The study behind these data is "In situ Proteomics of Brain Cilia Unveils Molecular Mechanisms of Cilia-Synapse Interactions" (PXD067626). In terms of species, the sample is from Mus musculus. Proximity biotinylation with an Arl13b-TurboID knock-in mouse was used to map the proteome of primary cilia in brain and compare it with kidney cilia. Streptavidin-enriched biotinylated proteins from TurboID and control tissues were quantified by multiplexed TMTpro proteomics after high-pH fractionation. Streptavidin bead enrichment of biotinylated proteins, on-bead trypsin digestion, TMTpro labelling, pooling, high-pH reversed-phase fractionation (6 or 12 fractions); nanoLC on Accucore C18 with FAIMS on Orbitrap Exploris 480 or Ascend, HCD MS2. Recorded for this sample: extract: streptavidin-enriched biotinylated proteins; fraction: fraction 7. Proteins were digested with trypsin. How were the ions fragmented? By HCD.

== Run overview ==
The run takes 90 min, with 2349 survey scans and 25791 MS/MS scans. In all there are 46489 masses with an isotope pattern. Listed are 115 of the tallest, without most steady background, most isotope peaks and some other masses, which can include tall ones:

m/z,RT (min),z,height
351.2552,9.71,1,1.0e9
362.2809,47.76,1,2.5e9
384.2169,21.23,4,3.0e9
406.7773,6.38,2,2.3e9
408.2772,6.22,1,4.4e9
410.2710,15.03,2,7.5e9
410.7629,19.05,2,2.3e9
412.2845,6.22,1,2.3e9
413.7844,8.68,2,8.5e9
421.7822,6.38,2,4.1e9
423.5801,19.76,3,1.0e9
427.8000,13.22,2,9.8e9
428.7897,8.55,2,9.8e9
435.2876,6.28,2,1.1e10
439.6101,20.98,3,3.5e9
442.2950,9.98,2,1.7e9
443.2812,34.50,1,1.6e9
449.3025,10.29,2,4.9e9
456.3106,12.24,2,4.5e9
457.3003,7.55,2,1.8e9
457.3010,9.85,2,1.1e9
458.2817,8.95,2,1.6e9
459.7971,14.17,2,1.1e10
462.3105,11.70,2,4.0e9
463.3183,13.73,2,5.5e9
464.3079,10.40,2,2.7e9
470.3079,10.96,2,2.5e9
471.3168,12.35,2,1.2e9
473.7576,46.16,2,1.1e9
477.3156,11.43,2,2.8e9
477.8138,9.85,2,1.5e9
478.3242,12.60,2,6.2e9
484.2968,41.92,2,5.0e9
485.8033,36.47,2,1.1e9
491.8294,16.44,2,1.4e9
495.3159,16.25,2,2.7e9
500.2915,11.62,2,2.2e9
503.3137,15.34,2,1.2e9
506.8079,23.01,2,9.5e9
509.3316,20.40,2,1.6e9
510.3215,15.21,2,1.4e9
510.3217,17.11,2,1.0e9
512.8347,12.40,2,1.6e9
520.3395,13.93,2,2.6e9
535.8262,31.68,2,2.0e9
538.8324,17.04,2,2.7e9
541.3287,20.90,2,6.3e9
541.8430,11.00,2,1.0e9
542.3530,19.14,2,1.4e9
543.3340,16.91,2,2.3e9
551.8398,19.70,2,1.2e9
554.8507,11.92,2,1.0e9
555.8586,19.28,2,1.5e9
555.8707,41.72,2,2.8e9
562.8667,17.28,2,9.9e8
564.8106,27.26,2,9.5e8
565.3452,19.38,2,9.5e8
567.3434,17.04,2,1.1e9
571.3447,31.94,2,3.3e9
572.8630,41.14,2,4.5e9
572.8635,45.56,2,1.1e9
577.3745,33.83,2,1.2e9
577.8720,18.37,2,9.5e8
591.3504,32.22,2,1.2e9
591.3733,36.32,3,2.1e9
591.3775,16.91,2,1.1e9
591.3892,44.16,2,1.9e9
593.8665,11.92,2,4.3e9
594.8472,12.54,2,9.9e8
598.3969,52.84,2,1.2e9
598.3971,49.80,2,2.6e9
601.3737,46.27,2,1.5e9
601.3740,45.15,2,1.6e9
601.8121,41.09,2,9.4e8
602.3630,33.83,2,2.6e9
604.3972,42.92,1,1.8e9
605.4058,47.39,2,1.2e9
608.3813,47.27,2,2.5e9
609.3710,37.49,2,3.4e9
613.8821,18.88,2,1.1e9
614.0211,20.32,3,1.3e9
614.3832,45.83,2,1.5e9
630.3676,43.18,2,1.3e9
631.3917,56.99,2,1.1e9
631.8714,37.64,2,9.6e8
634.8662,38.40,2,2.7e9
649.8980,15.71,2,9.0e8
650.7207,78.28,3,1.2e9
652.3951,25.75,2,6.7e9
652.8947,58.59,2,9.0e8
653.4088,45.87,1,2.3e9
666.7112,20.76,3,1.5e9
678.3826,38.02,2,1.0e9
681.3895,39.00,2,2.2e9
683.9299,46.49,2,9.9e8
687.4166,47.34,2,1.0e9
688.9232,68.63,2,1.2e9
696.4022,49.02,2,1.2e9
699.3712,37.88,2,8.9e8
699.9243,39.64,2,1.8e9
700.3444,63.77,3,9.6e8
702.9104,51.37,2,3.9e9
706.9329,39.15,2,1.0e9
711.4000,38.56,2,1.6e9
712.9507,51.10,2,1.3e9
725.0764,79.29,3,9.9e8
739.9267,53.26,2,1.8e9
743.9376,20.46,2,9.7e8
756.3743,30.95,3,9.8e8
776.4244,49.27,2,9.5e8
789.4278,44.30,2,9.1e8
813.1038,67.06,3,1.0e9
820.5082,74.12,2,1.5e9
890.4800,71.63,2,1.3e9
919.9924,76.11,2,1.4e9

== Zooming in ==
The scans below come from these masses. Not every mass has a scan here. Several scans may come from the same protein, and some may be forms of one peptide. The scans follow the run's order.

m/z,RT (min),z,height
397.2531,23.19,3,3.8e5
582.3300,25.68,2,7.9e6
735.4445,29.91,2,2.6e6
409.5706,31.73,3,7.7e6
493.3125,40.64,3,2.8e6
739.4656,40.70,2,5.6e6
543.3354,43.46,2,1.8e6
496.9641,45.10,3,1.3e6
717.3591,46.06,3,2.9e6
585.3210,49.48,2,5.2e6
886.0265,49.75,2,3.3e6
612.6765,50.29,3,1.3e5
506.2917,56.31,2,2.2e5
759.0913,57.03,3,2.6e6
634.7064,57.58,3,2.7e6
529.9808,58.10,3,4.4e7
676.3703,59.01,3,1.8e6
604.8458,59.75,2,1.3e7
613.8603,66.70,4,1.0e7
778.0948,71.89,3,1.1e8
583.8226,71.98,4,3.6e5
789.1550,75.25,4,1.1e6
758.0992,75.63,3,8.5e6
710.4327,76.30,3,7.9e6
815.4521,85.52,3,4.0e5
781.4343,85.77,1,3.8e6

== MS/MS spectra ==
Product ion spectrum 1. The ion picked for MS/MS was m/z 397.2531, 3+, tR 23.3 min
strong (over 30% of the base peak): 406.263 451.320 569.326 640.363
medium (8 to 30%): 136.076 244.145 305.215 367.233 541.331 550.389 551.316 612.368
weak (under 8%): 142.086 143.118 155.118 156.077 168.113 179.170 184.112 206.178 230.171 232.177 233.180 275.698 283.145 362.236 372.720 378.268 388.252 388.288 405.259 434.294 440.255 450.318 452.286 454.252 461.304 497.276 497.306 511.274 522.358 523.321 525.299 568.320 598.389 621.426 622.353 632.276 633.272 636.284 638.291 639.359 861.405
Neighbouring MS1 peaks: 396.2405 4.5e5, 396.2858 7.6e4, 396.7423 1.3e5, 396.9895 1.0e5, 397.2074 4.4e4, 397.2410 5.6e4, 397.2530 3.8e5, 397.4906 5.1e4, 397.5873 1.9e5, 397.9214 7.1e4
Fragment annotation: -
Call: not identified

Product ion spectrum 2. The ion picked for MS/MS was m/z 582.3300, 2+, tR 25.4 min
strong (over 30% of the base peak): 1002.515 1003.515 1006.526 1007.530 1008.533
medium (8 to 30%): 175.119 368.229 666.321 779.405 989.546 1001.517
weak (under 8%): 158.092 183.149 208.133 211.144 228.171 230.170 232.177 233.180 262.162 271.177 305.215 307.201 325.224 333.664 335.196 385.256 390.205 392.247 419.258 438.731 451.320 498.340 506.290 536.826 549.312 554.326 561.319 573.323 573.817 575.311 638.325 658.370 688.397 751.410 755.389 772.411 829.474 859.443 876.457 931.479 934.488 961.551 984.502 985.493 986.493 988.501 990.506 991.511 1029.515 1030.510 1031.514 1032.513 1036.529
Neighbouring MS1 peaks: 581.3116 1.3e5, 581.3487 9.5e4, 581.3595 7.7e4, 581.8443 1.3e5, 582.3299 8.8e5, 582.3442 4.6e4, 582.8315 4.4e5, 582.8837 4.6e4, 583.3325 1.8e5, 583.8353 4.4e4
Fragment annotation: y1 at 175.119, y3 at 385.256, y4 at 498.340, y5 at 658.370, y6 at 772.411, b1 at 392.247, b2 at 506.290, b3 at 666.321, b4 at 779.405, b5 at 876.457, b6 at 989.546, y1-17 at 158.092, y2-17 at 271.177, y3-17 at 368.229, y6-17 at 755.389, a3 at 638.325, a4 at 751.410, a6 at 961.551, precursor-18^2+ at 573.323, precursor-17^2+ at 573.817, intact tag at 305.215
Call: (+304.21)-SNC(+57.02)LPLR
Confidence: 99%
Alternatives: none found
Source protein: Plexin-A4 (Plxna4, Q80UG2) (or a close relative)

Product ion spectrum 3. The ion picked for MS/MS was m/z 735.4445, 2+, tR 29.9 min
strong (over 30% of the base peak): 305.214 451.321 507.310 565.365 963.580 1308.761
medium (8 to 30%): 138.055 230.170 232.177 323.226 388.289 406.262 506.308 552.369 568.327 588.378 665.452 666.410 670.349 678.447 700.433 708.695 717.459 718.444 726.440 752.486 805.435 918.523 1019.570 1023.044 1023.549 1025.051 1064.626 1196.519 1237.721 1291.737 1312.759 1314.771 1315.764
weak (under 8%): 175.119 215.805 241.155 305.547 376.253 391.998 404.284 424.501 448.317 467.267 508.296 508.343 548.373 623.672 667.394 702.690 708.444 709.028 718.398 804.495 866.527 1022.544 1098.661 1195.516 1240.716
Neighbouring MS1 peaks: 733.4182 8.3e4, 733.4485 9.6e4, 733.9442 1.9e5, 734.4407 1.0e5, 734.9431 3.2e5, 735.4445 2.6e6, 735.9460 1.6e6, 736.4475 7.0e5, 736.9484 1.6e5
Fragment annotation: y1 at 451.321, y3 at 666.410, y5 at 866.527, y6 at 963.580, y7 at 1064.626, b1 at 406.262, b2 at 507.310, b7 at 1019.570, precursor-18^2+ at 726.440, intact tag at 305.214
Call: (+304.21)-TTPLSSQK(+304.21)
Confidence: 80%
Alternatives: none found
Source protein: cDNA sequence BC034090 (BC034090, A0A087WP46), if the peptide is right

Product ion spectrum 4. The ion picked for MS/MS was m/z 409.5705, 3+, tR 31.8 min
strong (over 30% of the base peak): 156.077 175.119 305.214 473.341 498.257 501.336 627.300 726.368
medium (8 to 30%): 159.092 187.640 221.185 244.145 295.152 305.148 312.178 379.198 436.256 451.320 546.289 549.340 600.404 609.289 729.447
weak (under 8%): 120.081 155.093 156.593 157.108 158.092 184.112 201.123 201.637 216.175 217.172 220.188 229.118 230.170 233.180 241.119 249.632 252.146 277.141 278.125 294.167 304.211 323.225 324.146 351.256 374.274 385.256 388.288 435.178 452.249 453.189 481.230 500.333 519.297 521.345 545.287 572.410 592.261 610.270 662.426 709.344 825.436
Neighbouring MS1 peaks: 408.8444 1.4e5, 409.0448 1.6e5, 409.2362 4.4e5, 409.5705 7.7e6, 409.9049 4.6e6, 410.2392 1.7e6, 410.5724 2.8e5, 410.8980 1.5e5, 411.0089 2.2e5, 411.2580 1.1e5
Fragment annotation: y1 at 175.119, y2 at 312.178, y2^2+ at 156.593, y3 at 498.257, y3^2+ at 249.632, y4 at 627.300, y5 at 726.368, y6 at 825.436, b2 at 501.336, b3 at 600.404, b4 at 729.447, y1-18 at 157.108, y1-17 at 158.092, y2-18 at 294.167, y2-17 at 295.152, y3-17 at 481.230, y3-17^2+ at 241.119, y4-18 at 609.289, y4-17 at 610.270, y4-18^2+ at 305.148, y5-17 at 709.344, a1 at 374.274, a2 at 473.341, a3 at 572.410, int VE-28 at 201.123, int VE at 229.118, int WH at 324.146, int EWH-18 at 435.178, int EWH at 453.189, Imm-W at 159.092, intact tag at 305.214
Call: (+304.21)-PVVEWHR
Confidence: 99%
Alternatives: none found
Source protein: ADP-dependent glucokinase (Adpgk, Q8VDL4)

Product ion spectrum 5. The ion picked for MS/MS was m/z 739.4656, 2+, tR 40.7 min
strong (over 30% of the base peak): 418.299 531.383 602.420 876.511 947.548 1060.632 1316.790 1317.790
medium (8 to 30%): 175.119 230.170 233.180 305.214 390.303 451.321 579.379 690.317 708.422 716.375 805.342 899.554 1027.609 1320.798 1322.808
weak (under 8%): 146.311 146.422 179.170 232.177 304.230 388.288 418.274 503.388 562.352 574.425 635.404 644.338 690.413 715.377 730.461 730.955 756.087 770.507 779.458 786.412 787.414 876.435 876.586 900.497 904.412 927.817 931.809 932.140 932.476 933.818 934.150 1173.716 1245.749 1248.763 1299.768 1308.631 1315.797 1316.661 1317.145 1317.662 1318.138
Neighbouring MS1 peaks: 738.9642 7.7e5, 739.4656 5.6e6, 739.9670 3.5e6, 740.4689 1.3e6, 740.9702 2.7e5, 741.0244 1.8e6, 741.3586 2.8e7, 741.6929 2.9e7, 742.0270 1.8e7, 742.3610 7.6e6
Fragment annotation: y1 at 451.321, y2 at 579.379, y3 at 708.422, y4 at 779.458, y5 at 876.511, y6 at 947.548, y7 at 1060.632, b1 at 418.299, b2 at 531.383, b3 at 602.420, b5 at 770.507, b6 at 899.554, b7 at 1027.609, y2-17 at 562.352, y3-18 at 690.413, a1 at 390.303, a2 at 503.388, a3 at 574.425, precursor-18^2+ at 730.461, precursor-17^2+ at 730.955, intact tag at 305.214
Call: (+304.21)-IIAPAEQK(+304.21)
Confidence: 99%
Alternatives: none found
Source protein: Cytoplasmic dynein 2 heavy chain 1 (Dync2h1, Q45VK7)

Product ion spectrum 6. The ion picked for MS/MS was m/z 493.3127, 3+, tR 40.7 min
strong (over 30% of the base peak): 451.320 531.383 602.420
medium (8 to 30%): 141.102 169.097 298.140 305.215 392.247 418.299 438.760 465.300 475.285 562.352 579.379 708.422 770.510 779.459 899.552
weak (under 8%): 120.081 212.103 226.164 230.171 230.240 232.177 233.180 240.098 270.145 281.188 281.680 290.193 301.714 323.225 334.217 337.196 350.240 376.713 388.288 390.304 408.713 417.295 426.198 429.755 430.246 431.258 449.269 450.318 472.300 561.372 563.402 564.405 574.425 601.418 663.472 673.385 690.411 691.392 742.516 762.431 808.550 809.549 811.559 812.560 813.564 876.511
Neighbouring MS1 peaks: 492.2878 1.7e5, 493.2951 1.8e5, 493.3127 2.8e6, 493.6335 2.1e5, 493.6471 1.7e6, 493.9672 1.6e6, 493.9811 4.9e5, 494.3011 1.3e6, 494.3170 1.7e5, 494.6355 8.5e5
The same neutral mass as scan 5, at another charge and at about the same time. Shared peaks include that scan's b3, b5, b6, y1, y2, y3, y4 and y5.
Fragment annotation: y1 at 451.320, y1^2+ at 226.164, y2 at 579.379, y2^2+ at 290.193, y3 at 708.422, y4 at 779.459, y5 at 876.511, y5^2+ at 438.760, b1 at 418.299, b2 at 531.383, b3 at 602.420, b5 at 770.510, b6 at 899.552, y2-18 at 561.372, y2-17 at 562.352, y2-17^2+ at 281.680, y3-18 at 690.411, y3-17 at 691.392, y4-17 at 762.431, y5-18^2+ at 429.755, y5-17^2+ at 430.246, a1 at 390.304, a3 at 574.425, a5 at 742.516, int AP-28 at 141.102, int AP at 169.097, int PAE at 298.140, int PAEQ at 426.198, intact tag at 305.215
Call: (+304.21)-IIAPAEQK(+304.21)
Confidence: 99%
Alternatives: none found
Source protein: Cytoplasmic dynein 2 heavy chain 1 (Dync2h1, Q45VK7)

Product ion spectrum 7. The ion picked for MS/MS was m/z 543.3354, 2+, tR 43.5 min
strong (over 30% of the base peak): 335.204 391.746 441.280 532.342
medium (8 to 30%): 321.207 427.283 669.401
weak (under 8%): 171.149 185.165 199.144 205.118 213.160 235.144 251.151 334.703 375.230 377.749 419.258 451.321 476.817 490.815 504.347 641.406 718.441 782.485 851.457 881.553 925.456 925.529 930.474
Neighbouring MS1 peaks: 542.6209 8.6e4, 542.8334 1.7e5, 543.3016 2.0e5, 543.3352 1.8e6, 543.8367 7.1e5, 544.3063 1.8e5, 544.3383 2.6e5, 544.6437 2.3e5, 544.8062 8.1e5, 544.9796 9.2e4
Fragment annotation: y2 at 205.118, b1 at 419.258, b2 at 532.342, b3 at 669.401, b4 at 782.485, b4^2+ at 391.746, b5 at 881.553, b5^2+ at 441.280, b6^2+ at 490.815, a2 at 504.347, a3 at 641.406, int VV-28 at 171.149, int LV-28 at 185.165, int VV at 199.144, int LV at 213.160, int LH at 251.151
Call: (+304.21)-NLHLVVS
Confidence: 90%
Alternatives: (+304.21)-NIHLVVS (5%)
These differ only by I and L, which have the same mass.
Source protein: Cytoplasmic dynein 2 heavy chain 1 (Dync2h1, Q45VK7)

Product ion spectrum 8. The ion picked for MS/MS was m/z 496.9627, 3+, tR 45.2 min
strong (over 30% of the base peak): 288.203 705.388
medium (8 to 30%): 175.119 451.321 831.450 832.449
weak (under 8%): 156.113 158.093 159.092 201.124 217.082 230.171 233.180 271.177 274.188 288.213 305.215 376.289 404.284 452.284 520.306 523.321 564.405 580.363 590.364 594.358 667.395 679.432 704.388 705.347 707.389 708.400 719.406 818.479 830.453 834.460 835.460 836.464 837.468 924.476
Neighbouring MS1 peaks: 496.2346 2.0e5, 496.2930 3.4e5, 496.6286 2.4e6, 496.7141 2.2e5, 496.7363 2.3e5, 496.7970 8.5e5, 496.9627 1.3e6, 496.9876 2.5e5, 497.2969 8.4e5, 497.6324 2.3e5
Fragment annotation: y1 at 451.321, y2 at 564.405, y3 at 679.432, b1 at 452.284, b2 at 523.321, b3 at 594.358, b4 at 708.400, b6 at 924.476, intact tag at 305.215
Call: (+304.21)-FAANTDLK(+304.21) selected as M+1
Confidence: 90%
Alternatives: none found
Source protein: ADP-dependent glucokinase (Adpgk, Q8VDL4)

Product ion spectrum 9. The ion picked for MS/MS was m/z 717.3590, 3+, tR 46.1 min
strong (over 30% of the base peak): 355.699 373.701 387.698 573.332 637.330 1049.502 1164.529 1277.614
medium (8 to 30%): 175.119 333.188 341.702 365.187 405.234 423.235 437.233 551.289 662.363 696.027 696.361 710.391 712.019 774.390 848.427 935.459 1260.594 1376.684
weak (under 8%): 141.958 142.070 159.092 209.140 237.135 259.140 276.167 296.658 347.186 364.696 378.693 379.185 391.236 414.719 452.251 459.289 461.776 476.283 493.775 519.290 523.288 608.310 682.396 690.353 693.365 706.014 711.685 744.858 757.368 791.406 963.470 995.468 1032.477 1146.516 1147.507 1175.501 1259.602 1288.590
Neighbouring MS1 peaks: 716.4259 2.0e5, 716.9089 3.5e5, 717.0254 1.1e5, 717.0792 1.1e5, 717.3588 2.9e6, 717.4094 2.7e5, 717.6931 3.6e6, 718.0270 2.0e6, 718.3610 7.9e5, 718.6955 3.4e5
Fragment annotation: y1 at 175.119, y2 at 276.167, y4 at 476.283, y5 at 662.363, y6 at 791.406, y7 at 848.427, y8 at 935.459, y9 at 1049.502, y10 at 1164.529, y11 at 1277.614, y12 at 1376.684, y13^2+ at 757.368, b1 at 452.251, b2 at 523.288, b3 at 637.330, b4 at 774.390, b4^2+ at 387.698, b5^2+ at 437.233, b6^2+ at 493.775, b7^2+ at 551.289, b8^2+ at 608.310, b11^2+ at 744.858, y2-17 at 259.140, y9-17 at 1032.477, y10-18 at 1146.516, y10-17 at 1147.507, y11-18 at 1259.602, y11-17 at 1260.594, b2-64 at 459.289, b3-64 at 573.332, b4-64 at 710.391, b4-18^2+ at 378.693, b4-17^2+ at 379.185, precursor-64^3+ at 696.027, precursor-17^3+ at 711.685, int HV-28 at 209.140, int HV at 237.135, Imm-W at 159.092, precursor-64^3+ iso1 at 696.361, precursor-17^3+ iso1 at 712.019
Call: (+304.21)-M(+15.99)ANHVLDNSGEWSLTR
Confidence: 99%
Alternatives: none found
Source protein: Dephospho-CoA kinase domain-containing protein (Dcakd, Q8BHC4)

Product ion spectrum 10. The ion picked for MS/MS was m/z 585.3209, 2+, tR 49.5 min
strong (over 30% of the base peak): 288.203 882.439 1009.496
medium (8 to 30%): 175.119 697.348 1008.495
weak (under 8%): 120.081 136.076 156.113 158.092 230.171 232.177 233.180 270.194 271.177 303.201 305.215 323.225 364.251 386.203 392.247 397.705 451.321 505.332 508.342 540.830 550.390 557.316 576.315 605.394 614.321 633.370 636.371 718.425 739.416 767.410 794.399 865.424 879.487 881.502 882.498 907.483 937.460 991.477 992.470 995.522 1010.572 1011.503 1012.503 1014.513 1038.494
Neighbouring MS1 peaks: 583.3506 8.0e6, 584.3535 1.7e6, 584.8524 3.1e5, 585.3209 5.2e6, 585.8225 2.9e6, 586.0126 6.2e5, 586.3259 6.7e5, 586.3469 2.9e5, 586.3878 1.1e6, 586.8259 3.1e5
Fragment annotation: y1 at 175.119, y2 at 288.203, b1 at 392.247, b2 at 505.332, b3 at 636.371, b4 at 767.410, b5 at 882.439, b6 at 995.522, y1-17 at 158.092, y2-18 at 270.194, y2-17 at 271.177, y3-17 at 386.203, a1 at 364.251, a4 at 739.416, precursor-18^2+ at 576.315, intact tag at 305.215
Call: (+304.21)-SIMMDIR
Confidence: 85%
Alternatives: none found
Source protein: Cytoplasmic dynein 2 heavy chain 1 (Dync2h1, Q45VK7)

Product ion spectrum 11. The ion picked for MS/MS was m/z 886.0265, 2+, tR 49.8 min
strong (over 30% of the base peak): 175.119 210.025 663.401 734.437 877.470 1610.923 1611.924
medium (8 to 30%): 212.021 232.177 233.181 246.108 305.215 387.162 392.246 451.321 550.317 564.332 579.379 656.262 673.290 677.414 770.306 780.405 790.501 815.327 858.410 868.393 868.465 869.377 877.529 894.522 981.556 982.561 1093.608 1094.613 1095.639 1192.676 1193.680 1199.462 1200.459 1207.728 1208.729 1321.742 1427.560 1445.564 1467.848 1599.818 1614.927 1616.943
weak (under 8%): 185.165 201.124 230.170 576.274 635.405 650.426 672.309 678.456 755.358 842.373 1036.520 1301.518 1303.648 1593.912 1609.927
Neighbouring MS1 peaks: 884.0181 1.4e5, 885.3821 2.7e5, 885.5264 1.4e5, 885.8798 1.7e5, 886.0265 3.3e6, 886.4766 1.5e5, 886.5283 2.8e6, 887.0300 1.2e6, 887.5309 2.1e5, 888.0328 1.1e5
Fragment annotation: y1 at 451.321, y2 at 579.379, y5 at 894.522, y6 at 981.556, y8 at 1207.728, b3 at 564.332, b4 at 677.414, b5 at 790.501, b6 at 877.529, b8 at 1093.608, b9 at 1192.676, intact tag at 305.215, y8 iso1 at 1208.729
Call: (+304.21)-GTTLLSSEVQK(+304.21)
Confidence: 99%
Alternatives: none found
Source protein: Cytoplasmic dynein 2 heavy chain 1 (Dync2h1, Q45VK7)

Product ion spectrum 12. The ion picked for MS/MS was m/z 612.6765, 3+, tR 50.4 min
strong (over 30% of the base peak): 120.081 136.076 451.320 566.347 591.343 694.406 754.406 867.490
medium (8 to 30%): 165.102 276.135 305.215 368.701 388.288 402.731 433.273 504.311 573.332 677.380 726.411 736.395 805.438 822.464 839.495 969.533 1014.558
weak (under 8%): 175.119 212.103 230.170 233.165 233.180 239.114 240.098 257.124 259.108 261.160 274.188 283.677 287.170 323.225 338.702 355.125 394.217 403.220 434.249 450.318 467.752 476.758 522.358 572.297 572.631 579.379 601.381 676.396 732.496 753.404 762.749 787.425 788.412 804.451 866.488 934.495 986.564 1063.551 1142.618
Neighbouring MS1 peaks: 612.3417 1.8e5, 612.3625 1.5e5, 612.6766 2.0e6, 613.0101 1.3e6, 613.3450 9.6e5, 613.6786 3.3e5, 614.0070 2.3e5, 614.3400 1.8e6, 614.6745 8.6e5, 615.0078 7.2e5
Fragment annotation: y1 at 451.320, y2 at 566.347, y2^2+ at 283.677, y3 at 694.406, y4 at 822.464, y5 at 969.533, b1 at 433.273, b2 at 504.311, b3 at 591.343, b4 at 754.406, b5 at 867.490, b6 at 1014.558, b7 at 1142.618, y3-18 at 676.396, y3-17 at 677.380, y3-18^2+ at 338.702, y4-18 at 804.451, y4-17 at 805.438, y4-18^2+ at 402.731, y4-17^2+ at 403.220, y5-17^2+ at 476.758, b3-18 at 573.332, b4-18 at 736.395, a4 at 726.411, a5 at 839.495, a6 at 986.564, int LF-28 at 233.165, int QQ at 257.124, int LF at 261.160, int FQ at 276.135, Imm-F at 120.081, Imm-Y at 136.076, intact tag at 305.215
Call: (+304.21)-QASYLFQQDK(+304.21)
Confidence: 99%
Alternatives: none found
Source protein: Cysteine sulfinic acid decarboxylase (Csad, Q9DBE0)

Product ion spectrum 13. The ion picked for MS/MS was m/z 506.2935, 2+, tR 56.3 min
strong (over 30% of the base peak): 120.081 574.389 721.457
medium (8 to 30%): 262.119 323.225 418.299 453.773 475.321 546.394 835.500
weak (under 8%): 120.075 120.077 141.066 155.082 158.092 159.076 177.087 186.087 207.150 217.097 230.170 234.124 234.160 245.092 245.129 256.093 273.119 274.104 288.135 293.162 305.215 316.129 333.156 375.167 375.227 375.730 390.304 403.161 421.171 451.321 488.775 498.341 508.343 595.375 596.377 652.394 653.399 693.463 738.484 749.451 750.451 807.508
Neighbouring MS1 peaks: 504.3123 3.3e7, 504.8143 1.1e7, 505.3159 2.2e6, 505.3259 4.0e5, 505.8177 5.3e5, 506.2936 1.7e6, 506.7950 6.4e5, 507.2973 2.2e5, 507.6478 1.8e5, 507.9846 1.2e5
Fragment annotation: y2 at 177.087, b1 at 418.299, b2 at 475.321, b3 at 574.389, b4 at 721.457, b5 at 835.500, y2-18 at 159.076, y3-18 at 273.119, y3-17 at 274.104, y4-17 at 421.171, a1 at 390.304, a3 at 546.394, a4 at 693.463, a5 at 807.508, int NA-28 at 158.092, int NA at 186.087, int FN-28 at 234.124, int FN at 262.119, int FNA at 333.156, Imm-F at 120.081, intact tag at 305.215
Call: (+304.21)-IGVFNAS
Confidence: 95%
Alternatives: none found
Source protein: Ras-related protein Rab-23 (Rab23, P35288)

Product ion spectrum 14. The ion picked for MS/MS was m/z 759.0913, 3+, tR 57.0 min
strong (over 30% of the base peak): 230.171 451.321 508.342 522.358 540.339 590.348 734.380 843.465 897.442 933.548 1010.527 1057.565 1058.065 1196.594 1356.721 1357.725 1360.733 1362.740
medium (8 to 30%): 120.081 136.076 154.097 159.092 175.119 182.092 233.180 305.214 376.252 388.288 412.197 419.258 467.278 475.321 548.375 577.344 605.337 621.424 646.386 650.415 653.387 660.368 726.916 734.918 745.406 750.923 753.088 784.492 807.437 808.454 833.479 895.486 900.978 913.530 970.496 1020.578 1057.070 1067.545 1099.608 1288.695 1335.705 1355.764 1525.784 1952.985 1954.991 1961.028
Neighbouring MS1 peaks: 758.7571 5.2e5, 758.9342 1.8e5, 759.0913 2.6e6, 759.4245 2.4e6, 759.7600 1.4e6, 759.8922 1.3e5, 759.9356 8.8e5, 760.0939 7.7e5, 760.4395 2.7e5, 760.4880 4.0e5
Fragment annotation: y1 at 175.119, y6 at 660.368, y7 at 807.437, y8 at 970.496, y10 at 1196.594, y12^2+ at 843.465, y13^2+ at 900.978, b1 at 376.252, b2 at 475.321, b3 at 590.348, b5^2+ at 540.339, b7^2+ at 653.387, b8^2+ at 734.918, b9^2+ at 808.454, precursor-18^3+ at 753.088, Imm-F at 120.081, Imm-Y at 136.076, intact tag at 305.214
Call: (+304.21)-AVDGK(+304.21)PEYFPTISSR
Confidence: 99%
Alternatives: none found
Source protein: Plexin-A4 (Plxna4, Q80UG2)

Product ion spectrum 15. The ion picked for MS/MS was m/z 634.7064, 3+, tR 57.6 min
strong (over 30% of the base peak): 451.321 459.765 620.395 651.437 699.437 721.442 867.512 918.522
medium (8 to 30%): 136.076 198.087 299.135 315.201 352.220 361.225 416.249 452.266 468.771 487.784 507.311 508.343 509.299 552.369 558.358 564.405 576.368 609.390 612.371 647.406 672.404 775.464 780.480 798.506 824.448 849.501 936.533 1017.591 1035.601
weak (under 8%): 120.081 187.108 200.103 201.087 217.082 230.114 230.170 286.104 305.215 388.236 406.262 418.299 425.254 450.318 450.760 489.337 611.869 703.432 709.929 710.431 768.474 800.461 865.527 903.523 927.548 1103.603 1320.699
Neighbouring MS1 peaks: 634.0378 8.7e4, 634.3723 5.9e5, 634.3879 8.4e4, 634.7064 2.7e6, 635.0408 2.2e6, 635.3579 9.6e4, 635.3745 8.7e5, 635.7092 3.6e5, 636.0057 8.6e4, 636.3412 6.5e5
Fragment annotation: y1 at 451.321, y2 at 564.405, y3 at 651.437, y4 at 780.480, y5 at 867.512, b1 at 406.262, b2 at 507.311, b3 at 620.395, b4 at 721.442, b5 at 849.501, b6 at 936.533, b7 at 1035.601, y5-18^2+ at 425.254, b4-18 at 703.432, b6-18 at 918.522, b7-18 at 1017.591, b10-18 at 1320.699, int SV at 187.108, int SE at 217.082, int TQ at 230.114, intact tag at 305.215
Call: (+304.21)-TTLTQSVSESLK(+304.21)
Confidence: 99%
Alternatives: none found
Source protein: UMP-CMP kinase 2, mitochondrial (Cmpk2, Q3U5Q7)

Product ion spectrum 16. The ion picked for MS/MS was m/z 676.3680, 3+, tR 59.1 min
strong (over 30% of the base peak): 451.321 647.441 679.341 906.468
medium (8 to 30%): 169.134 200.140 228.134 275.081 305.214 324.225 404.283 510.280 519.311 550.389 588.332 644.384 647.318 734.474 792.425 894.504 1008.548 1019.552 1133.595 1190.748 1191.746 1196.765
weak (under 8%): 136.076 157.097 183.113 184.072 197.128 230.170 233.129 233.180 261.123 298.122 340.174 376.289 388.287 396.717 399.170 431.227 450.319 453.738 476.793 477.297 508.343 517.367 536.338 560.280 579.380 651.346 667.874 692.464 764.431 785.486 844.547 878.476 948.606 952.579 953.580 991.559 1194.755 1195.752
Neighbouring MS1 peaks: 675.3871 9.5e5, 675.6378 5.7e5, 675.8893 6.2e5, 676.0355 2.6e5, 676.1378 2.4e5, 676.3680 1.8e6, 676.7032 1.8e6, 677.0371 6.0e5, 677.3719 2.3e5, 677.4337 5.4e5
Fragment annotation: y1 at 451.321, y2 at 550.389, y3 at 647.441, y3^2+ at 324.225, y4 at 734.474, y5 at 894.504, y6 at 1008.548, b1 at 404.283, b2 at 519.311, b3 at 679.341, b4 at 792.425, b5 at 906.468, b6 at 1019.552, b7 at 1133.595, a1 at 376.289, a3 at 651.346, a4 at 764.431, a5 at 878.476, a6 at 991.559, int PV-28 at 169.134, int PV at 197.128, int LN-28 at 200.140, int LN at 228.134, int NC(+57.02) at 275.081, intact tag at 305.214
Call: (+304.21)-VDC(+57.02)LNINC(+57.02)SPVK(+304.21)
Confidence: 99%
Alternatives: none found
Source protein: Cytoplasmic dynein 2 heavy chain 1 (Dync2h1, Q45VK7)

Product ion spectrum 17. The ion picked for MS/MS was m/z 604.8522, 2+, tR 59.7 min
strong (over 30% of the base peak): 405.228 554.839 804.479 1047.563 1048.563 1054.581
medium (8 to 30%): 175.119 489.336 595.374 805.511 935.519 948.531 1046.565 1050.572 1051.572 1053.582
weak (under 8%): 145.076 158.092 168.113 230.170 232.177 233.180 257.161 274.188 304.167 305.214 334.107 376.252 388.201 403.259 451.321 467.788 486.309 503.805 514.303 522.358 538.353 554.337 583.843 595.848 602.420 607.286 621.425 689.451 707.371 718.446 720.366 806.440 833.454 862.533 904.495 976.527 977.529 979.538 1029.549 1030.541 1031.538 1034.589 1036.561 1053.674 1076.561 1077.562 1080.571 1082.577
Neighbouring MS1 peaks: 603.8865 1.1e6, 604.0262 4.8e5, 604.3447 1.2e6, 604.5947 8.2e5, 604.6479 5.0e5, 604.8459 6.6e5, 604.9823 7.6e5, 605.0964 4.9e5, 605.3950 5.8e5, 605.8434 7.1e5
Fragment annotation: y1 at 175.119, y2 at 274.188, y3 at 405.228, y5 at 607.286, y6 at 720.366, y7 at 833.454, b1 at 376.252, b2 at 489.336, b3 at 602.420, b4 at 689.451, b5 at 804.479, b6 at 935.519, b7 at 1034.589, y1-17 at 158.092, y2-17 at 257.161, y3-17 at 388.201, precursor-18^2+ at 595.848, int SDM at 334.107, intact tag at 305.214
Call: (+304.21)-ALLSDMVR
Confidence: 99%
Alternatives: none found
Source protein: Transcription elongation regulator 1 (Tcerg1, Q8CGF7)

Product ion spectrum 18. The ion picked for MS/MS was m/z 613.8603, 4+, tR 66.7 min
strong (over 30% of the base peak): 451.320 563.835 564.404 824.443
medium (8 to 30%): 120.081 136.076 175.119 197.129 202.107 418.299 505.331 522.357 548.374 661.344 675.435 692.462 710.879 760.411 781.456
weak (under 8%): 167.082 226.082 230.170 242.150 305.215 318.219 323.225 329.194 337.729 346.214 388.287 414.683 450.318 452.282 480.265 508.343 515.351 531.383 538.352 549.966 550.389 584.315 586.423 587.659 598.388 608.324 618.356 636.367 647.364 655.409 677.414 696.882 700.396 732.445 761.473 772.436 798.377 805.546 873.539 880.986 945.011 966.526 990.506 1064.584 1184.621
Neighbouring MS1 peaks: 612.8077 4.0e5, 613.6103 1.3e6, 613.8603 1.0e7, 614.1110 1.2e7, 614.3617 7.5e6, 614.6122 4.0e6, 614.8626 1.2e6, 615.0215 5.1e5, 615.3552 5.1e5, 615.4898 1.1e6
Fragment annotation: y1 at 451.320, y2 at 564.404, y3 at 692.462, y4 at 805.546, b1 at 418.299, b2 at 531.383, b4 at 761.473, b8 at 1184.621, b9^2+ at 661.344, b10^2+ at 710.879, b11^2+ at 760.411, b12^2+ at 824.443, b12^3+ at 549.966, b13^2+ at 880.986, b13^3+ at 587.659, b14^2+ at 945.011, y3-17 at 675.435, int QL at 242.150, intact tag at 305.215
Call: (+304.21)-IITENGDHHVVQLQLK(+304.21)
Confidence: 99%
Alternatives: none found
Source protein: Plexin-A4 (Plxna4, Q80UG2)

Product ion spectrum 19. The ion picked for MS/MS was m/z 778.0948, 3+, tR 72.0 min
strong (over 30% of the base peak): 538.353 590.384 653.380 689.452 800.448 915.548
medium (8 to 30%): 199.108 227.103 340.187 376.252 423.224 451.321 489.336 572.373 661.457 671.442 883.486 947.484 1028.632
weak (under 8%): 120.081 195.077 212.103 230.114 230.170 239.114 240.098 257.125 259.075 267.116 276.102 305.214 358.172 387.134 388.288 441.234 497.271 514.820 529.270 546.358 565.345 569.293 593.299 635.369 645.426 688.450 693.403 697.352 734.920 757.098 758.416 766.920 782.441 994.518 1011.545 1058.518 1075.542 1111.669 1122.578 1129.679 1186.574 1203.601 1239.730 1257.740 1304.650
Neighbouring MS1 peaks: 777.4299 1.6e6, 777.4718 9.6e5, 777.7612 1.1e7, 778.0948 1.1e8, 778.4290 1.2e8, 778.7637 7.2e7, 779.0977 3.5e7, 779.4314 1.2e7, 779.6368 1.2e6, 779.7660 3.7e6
Fragment annotation: y1 at 451.321, y2 at 538.353, y3 at 653.380, y4 at 800.448, y5 at 947.484, y6 at 1075.542, y7 at 1203.601, y8 at 1304.650, b1 at 376.252, b2 at 489.336, b3 at 590.384, b4 at 689.452, b6 at 915.548, b7 at 1028.632, b8 at 1129.679, b9 at 1257.740, y3-18 at 635.369, y4-18 at 782.441, y5-64 at 883.486, y6-64 at 1011.545, y6-17 at 1058.518, y6-18^2+ at 529.270, y7-17 at 1186.574, y7-18^2+ at 593.299, b3-18 at 572.373, b4-18 at 671.442, b8-18 at 1111.669, b9-18 at 1239.730, a4 at 661.457, int PE-28 at 199.108, int TQ-18 at 212.103, int PE at 227.103, int TQ at 230.114, int QQ at 257.125, int QM(+15.99) at 276.102, int PEL at 340.187, int TQQ at 358.172, int PELT at 441.234, int PELTQ at 569.293, int PELTQQ at 697.352, Imm-F at 120.081, intact tag at 305.214
Call: (+304.21)-ALTVPELTQQM(+15.99)FDSK(+304.21)
Confidence: 99%
Alternatives: none found
Source protein: Tubulin beta-2A chain (Tubb2a, Q7TMM9) (or a close relative)

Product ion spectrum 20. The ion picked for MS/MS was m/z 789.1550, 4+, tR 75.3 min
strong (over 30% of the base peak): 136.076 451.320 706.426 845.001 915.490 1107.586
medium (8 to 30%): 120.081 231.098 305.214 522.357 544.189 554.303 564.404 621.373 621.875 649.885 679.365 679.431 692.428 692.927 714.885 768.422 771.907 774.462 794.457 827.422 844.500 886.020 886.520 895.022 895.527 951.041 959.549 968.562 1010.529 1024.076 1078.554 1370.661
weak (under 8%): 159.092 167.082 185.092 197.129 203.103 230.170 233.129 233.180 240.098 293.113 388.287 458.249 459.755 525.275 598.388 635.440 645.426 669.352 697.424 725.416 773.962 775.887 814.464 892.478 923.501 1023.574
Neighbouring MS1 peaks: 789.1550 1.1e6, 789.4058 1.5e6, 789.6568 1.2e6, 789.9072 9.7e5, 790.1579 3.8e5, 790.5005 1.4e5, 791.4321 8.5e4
Fragment annotation: y1 at 451.320, y2 at 522.357, y3 at 635.440, y9^2+ at 679.365, y10^2+ at 714.885, y11^2+ at 771.907, y13^2+ at 892.478, b3 at 669.352, b4 at 768.422, b5 at 915.490, b6 at 1078.554, b8 at 1370.661, y12-17^2+ at 827.422, Imm-F at 120.081, Imm-Y at 136.076, intact tag at 305.214
Call: (+304.21)-NYSVFYYEIQNAPEQAC(+57.02)HLAK(+304.21)
Confidence: 99%
Alternatives: none found
Source protein: 14-3-3 protein gamma (Ywhag, P61982)

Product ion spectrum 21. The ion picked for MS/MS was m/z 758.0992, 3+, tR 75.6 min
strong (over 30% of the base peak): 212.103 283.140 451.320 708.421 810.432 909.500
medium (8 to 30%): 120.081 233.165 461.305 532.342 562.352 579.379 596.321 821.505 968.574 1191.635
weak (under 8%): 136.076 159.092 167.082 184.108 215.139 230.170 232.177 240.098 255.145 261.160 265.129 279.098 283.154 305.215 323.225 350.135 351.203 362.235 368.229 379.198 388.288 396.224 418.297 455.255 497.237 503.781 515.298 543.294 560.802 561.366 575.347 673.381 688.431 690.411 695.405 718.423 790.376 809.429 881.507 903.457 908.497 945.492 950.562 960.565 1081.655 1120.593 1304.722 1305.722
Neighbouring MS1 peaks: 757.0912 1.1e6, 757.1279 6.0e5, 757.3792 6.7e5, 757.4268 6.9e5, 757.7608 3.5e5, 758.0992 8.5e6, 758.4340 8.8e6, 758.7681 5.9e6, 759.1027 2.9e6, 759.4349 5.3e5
Fragment annotation: y1 at 451.320, y2 at 579.379, y3 at 708.421, y4 at 821.505, y5 at 968.574, y6 at 1081.655, b1 at 362.235, b2 at 461.305, b3 at 532.342, b4 at 695.405, b5 at 810.432, b6 at 909.500, b8 at 1120.593, b9 at 1191.635, b10 at 1304.722, y2-18 at 561.366, y2-17 at 562.352, y3-18 at 690.411, y5-18 at 950.562, a6 at 881.507, int PN-28 at 184.108, int PN at 212.103, int IF-28 at 233.165, int IF at 261.160, int YD at 279.098, int PNA at 283.140, int AYD at 350.135, int PNAI at 396.224, int PNAIF at 543.294, Imm-F at 120.081, Imm-Y at 136.076, intact tag at 305.215, b10 iso1 at 1305.722
Call: (+304.21)-GVAYDVPNAIFLEQK(+304.21)
Confidence: 99%
Alternatives: none found
Source protein: Lanosterol 14-alpha demethylase (Cyp51a1, Q8K0C4)

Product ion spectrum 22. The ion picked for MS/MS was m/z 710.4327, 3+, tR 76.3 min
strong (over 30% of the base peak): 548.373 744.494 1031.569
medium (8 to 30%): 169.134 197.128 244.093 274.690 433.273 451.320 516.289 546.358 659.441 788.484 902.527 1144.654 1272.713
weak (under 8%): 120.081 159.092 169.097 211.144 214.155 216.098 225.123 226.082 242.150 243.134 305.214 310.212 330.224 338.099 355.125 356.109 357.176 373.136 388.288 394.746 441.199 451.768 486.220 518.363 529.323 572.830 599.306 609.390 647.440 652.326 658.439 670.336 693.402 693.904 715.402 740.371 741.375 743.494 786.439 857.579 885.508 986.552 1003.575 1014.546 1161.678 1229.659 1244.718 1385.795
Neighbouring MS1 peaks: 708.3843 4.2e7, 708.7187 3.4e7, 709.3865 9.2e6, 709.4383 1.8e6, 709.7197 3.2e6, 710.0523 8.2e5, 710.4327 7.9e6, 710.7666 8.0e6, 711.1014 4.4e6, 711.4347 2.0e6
Fragment annotation: y1 at 451.320, y2 at 548.373, y2^2+ at 274.690, y3 at 647.440, y4 at 744.494, y5 at 857.579, b1 at 433.273, b2 at 546.358, b3 at 659.441, b4 at 788.484, b5 at 902.527, b6 at 1031.569, b7 at 1144.654, b8 at 1272.713, b9 at 1385.795, b5-17 at 885.508, b6-17 at 1014.546, a2 at 518.363, a6 at 1003.575, a8 at 1244.718, int PV-28 at 169.134, int PV at 197.128, int IP at 211.144, int LQ-28 at 214.155, int EN-28 at 216.098, int LE-18 at 225.123, int EN-18 at 226.082, int LQ at 242.150, int LE at 243.134, int EN at 244.093, int IPV at 310.212, int ENE-18 at 355.125, int LEN at 357.176, int ENE at 373.136, int LENE at 486.220, intact tag at 305.214
Call: (+304.21)-QILENELQIPVPK(+304.21)
Confidence: 99%
Alternatives: none found
Source protein: FAS-associated factor 1 (Faf1, P54731)

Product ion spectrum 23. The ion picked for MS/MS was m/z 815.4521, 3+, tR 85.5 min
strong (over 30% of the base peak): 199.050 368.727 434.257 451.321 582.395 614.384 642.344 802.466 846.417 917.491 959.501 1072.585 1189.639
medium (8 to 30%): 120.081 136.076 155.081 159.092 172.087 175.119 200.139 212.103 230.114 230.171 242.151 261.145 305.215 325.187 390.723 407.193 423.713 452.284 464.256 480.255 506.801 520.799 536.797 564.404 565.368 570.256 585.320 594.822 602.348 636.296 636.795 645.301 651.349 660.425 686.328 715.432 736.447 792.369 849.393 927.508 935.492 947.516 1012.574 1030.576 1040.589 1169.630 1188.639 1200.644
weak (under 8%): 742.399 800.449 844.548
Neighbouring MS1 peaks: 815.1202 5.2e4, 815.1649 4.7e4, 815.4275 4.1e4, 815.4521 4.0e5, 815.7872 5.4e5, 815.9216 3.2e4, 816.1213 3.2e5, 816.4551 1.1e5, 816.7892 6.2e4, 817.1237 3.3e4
Fragment annotation: y1 at 451.321, y2 at 614.384, y3 at 715.432, y4 at 802.466, y5 at 917.491, y6 at 1030.576, b1 at 434.257, b3 at 602.348, b5 at 846.417, b6 at 959.501, b7 at 1072.585, b8 at 1200.644, int QT-18 at 212.103, int QT at 230.114, int LQ at 242.151, Imm-Y at 136.076, intact tag at 305.215
Call: (+304.21)-EPAEDILQTLLDSTYK(+304.21)
Confidence: 99%
Alternatives: none found
Source protein: Lanosterol 14-alpha demethylase (Cyp51a1, Q8K0C4)

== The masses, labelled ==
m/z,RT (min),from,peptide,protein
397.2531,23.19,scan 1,unknown,-
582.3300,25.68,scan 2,(+304.21)-SNC(+57.02)LPLR,Plxna4 (or a close relative)
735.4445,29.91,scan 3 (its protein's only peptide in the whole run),(+304.21)-TTPLSSQK(+304.21) (uncertain),"cDNA sequence BC034090 (A0A087WP46), if the peptide is right (rests on one peptide)"
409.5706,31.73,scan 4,(+304.21)-PVVEWHR,Adpgk
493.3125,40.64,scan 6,(+304.21)-IIAPAEQK(+304.21),Dync2h1
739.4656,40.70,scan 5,(+304.21)-IIAPAEQK(+304.21),Dync2h1
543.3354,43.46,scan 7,(+304.21)-NLHLVVS,Dync2h1
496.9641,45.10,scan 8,(+304.21)-FAANTDLK(+304.21) selected as M+1,Adpgk
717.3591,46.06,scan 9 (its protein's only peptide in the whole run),(+304.21)-M(+15.99)ANHVLDNSGEWSLTR,Dcakd (rests on one peptide)
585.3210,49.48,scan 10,(+304.21)-SIMMDIR,Dync2h1
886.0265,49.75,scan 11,(+304.21)-GTTLLSSEVQK(+304.21),Dync2h1
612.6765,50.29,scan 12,(+304.21)-QASYLFQQDK(+304.21),Csad
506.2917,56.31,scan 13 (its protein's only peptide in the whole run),(+304.21)-IGVFNAS,Rab23 (rests on one peptide)
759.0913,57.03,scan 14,(+304.21)-AVDGK(+304.21)PEYFPTISSR,Plxna4
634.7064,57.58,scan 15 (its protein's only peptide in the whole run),(+304.21)-TTLTQSVSESLK(+304.21),Cmpk2 (rests on one peptide)
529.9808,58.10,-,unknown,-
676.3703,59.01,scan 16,(+304.21)-VDC(+57.02)LNINC(+57.02)SPVK(+304.21),Dync2h1
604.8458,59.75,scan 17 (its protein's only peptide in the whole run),(+304.21)-ALLSDMVR,Tcerg1 (rests on one peptide)
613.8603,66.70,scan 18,(+304.21)-IITENGDHHVVQLQLK(+304.21),Plxna4
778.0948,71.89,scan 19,(+304.21)-ALTVPELTQQM(+15.99)FDSK(+304.21),Tubb2a (or a close relative)
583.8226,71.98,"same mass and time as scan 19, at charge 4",(+304.21)-ALTVPELTQQM(+15.99)FDSK(+304.21),Tubb2a (or a close relative)
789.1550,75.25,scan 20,(+304.21)-NYSVFYYEIQNAPEQAC(+57.02)HLAK(+304.21),Ywhag
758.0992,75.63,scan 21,(+304.21)-GVAYDVPNAIFLEQK(+304.21),Cyp51a1
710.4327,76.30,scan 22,(+304.21)-QILENELQIPVPK(+304.21),Faf1
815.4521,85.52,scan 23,(+304.21)-EPAEDILQTLLDSTYK(+304.21),Cyp51a1
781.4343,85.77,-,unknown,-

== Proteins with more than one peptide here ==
- Scans 2, 14 and 18: 3 peptides of Plexin-A4 (Plxna4, Q80UG2). These scans cover residues 187-201, 622-637 and 1739-1745 of its 1893 residues. 1 of the peptides could also come from a close relative.
- Scans 4 and 8: 2 peptides of ADP-dependent glucokinase (Adpgk, Q8VDL4). These scans cover residues 167-174 and 451-457 of its 496 residues.
- Scans 5, 6, 7, 10, 11 and 16: 5 peptides of Cytoplasmic dynein 2 heavy chain 1 (Dync2h1, Q45VK7). These scans cover residues 391-398, 905-916, 1377-1383, 3780-3786 and 4102-4112 of its 4306 residues.
- Scans 21 and 23: 2 peptides of Lanosterol 14-alpha demethylase (Cyp51a1, Q8K0C4). These scans cover residues 142-156 and 276-291 of its 503 residues.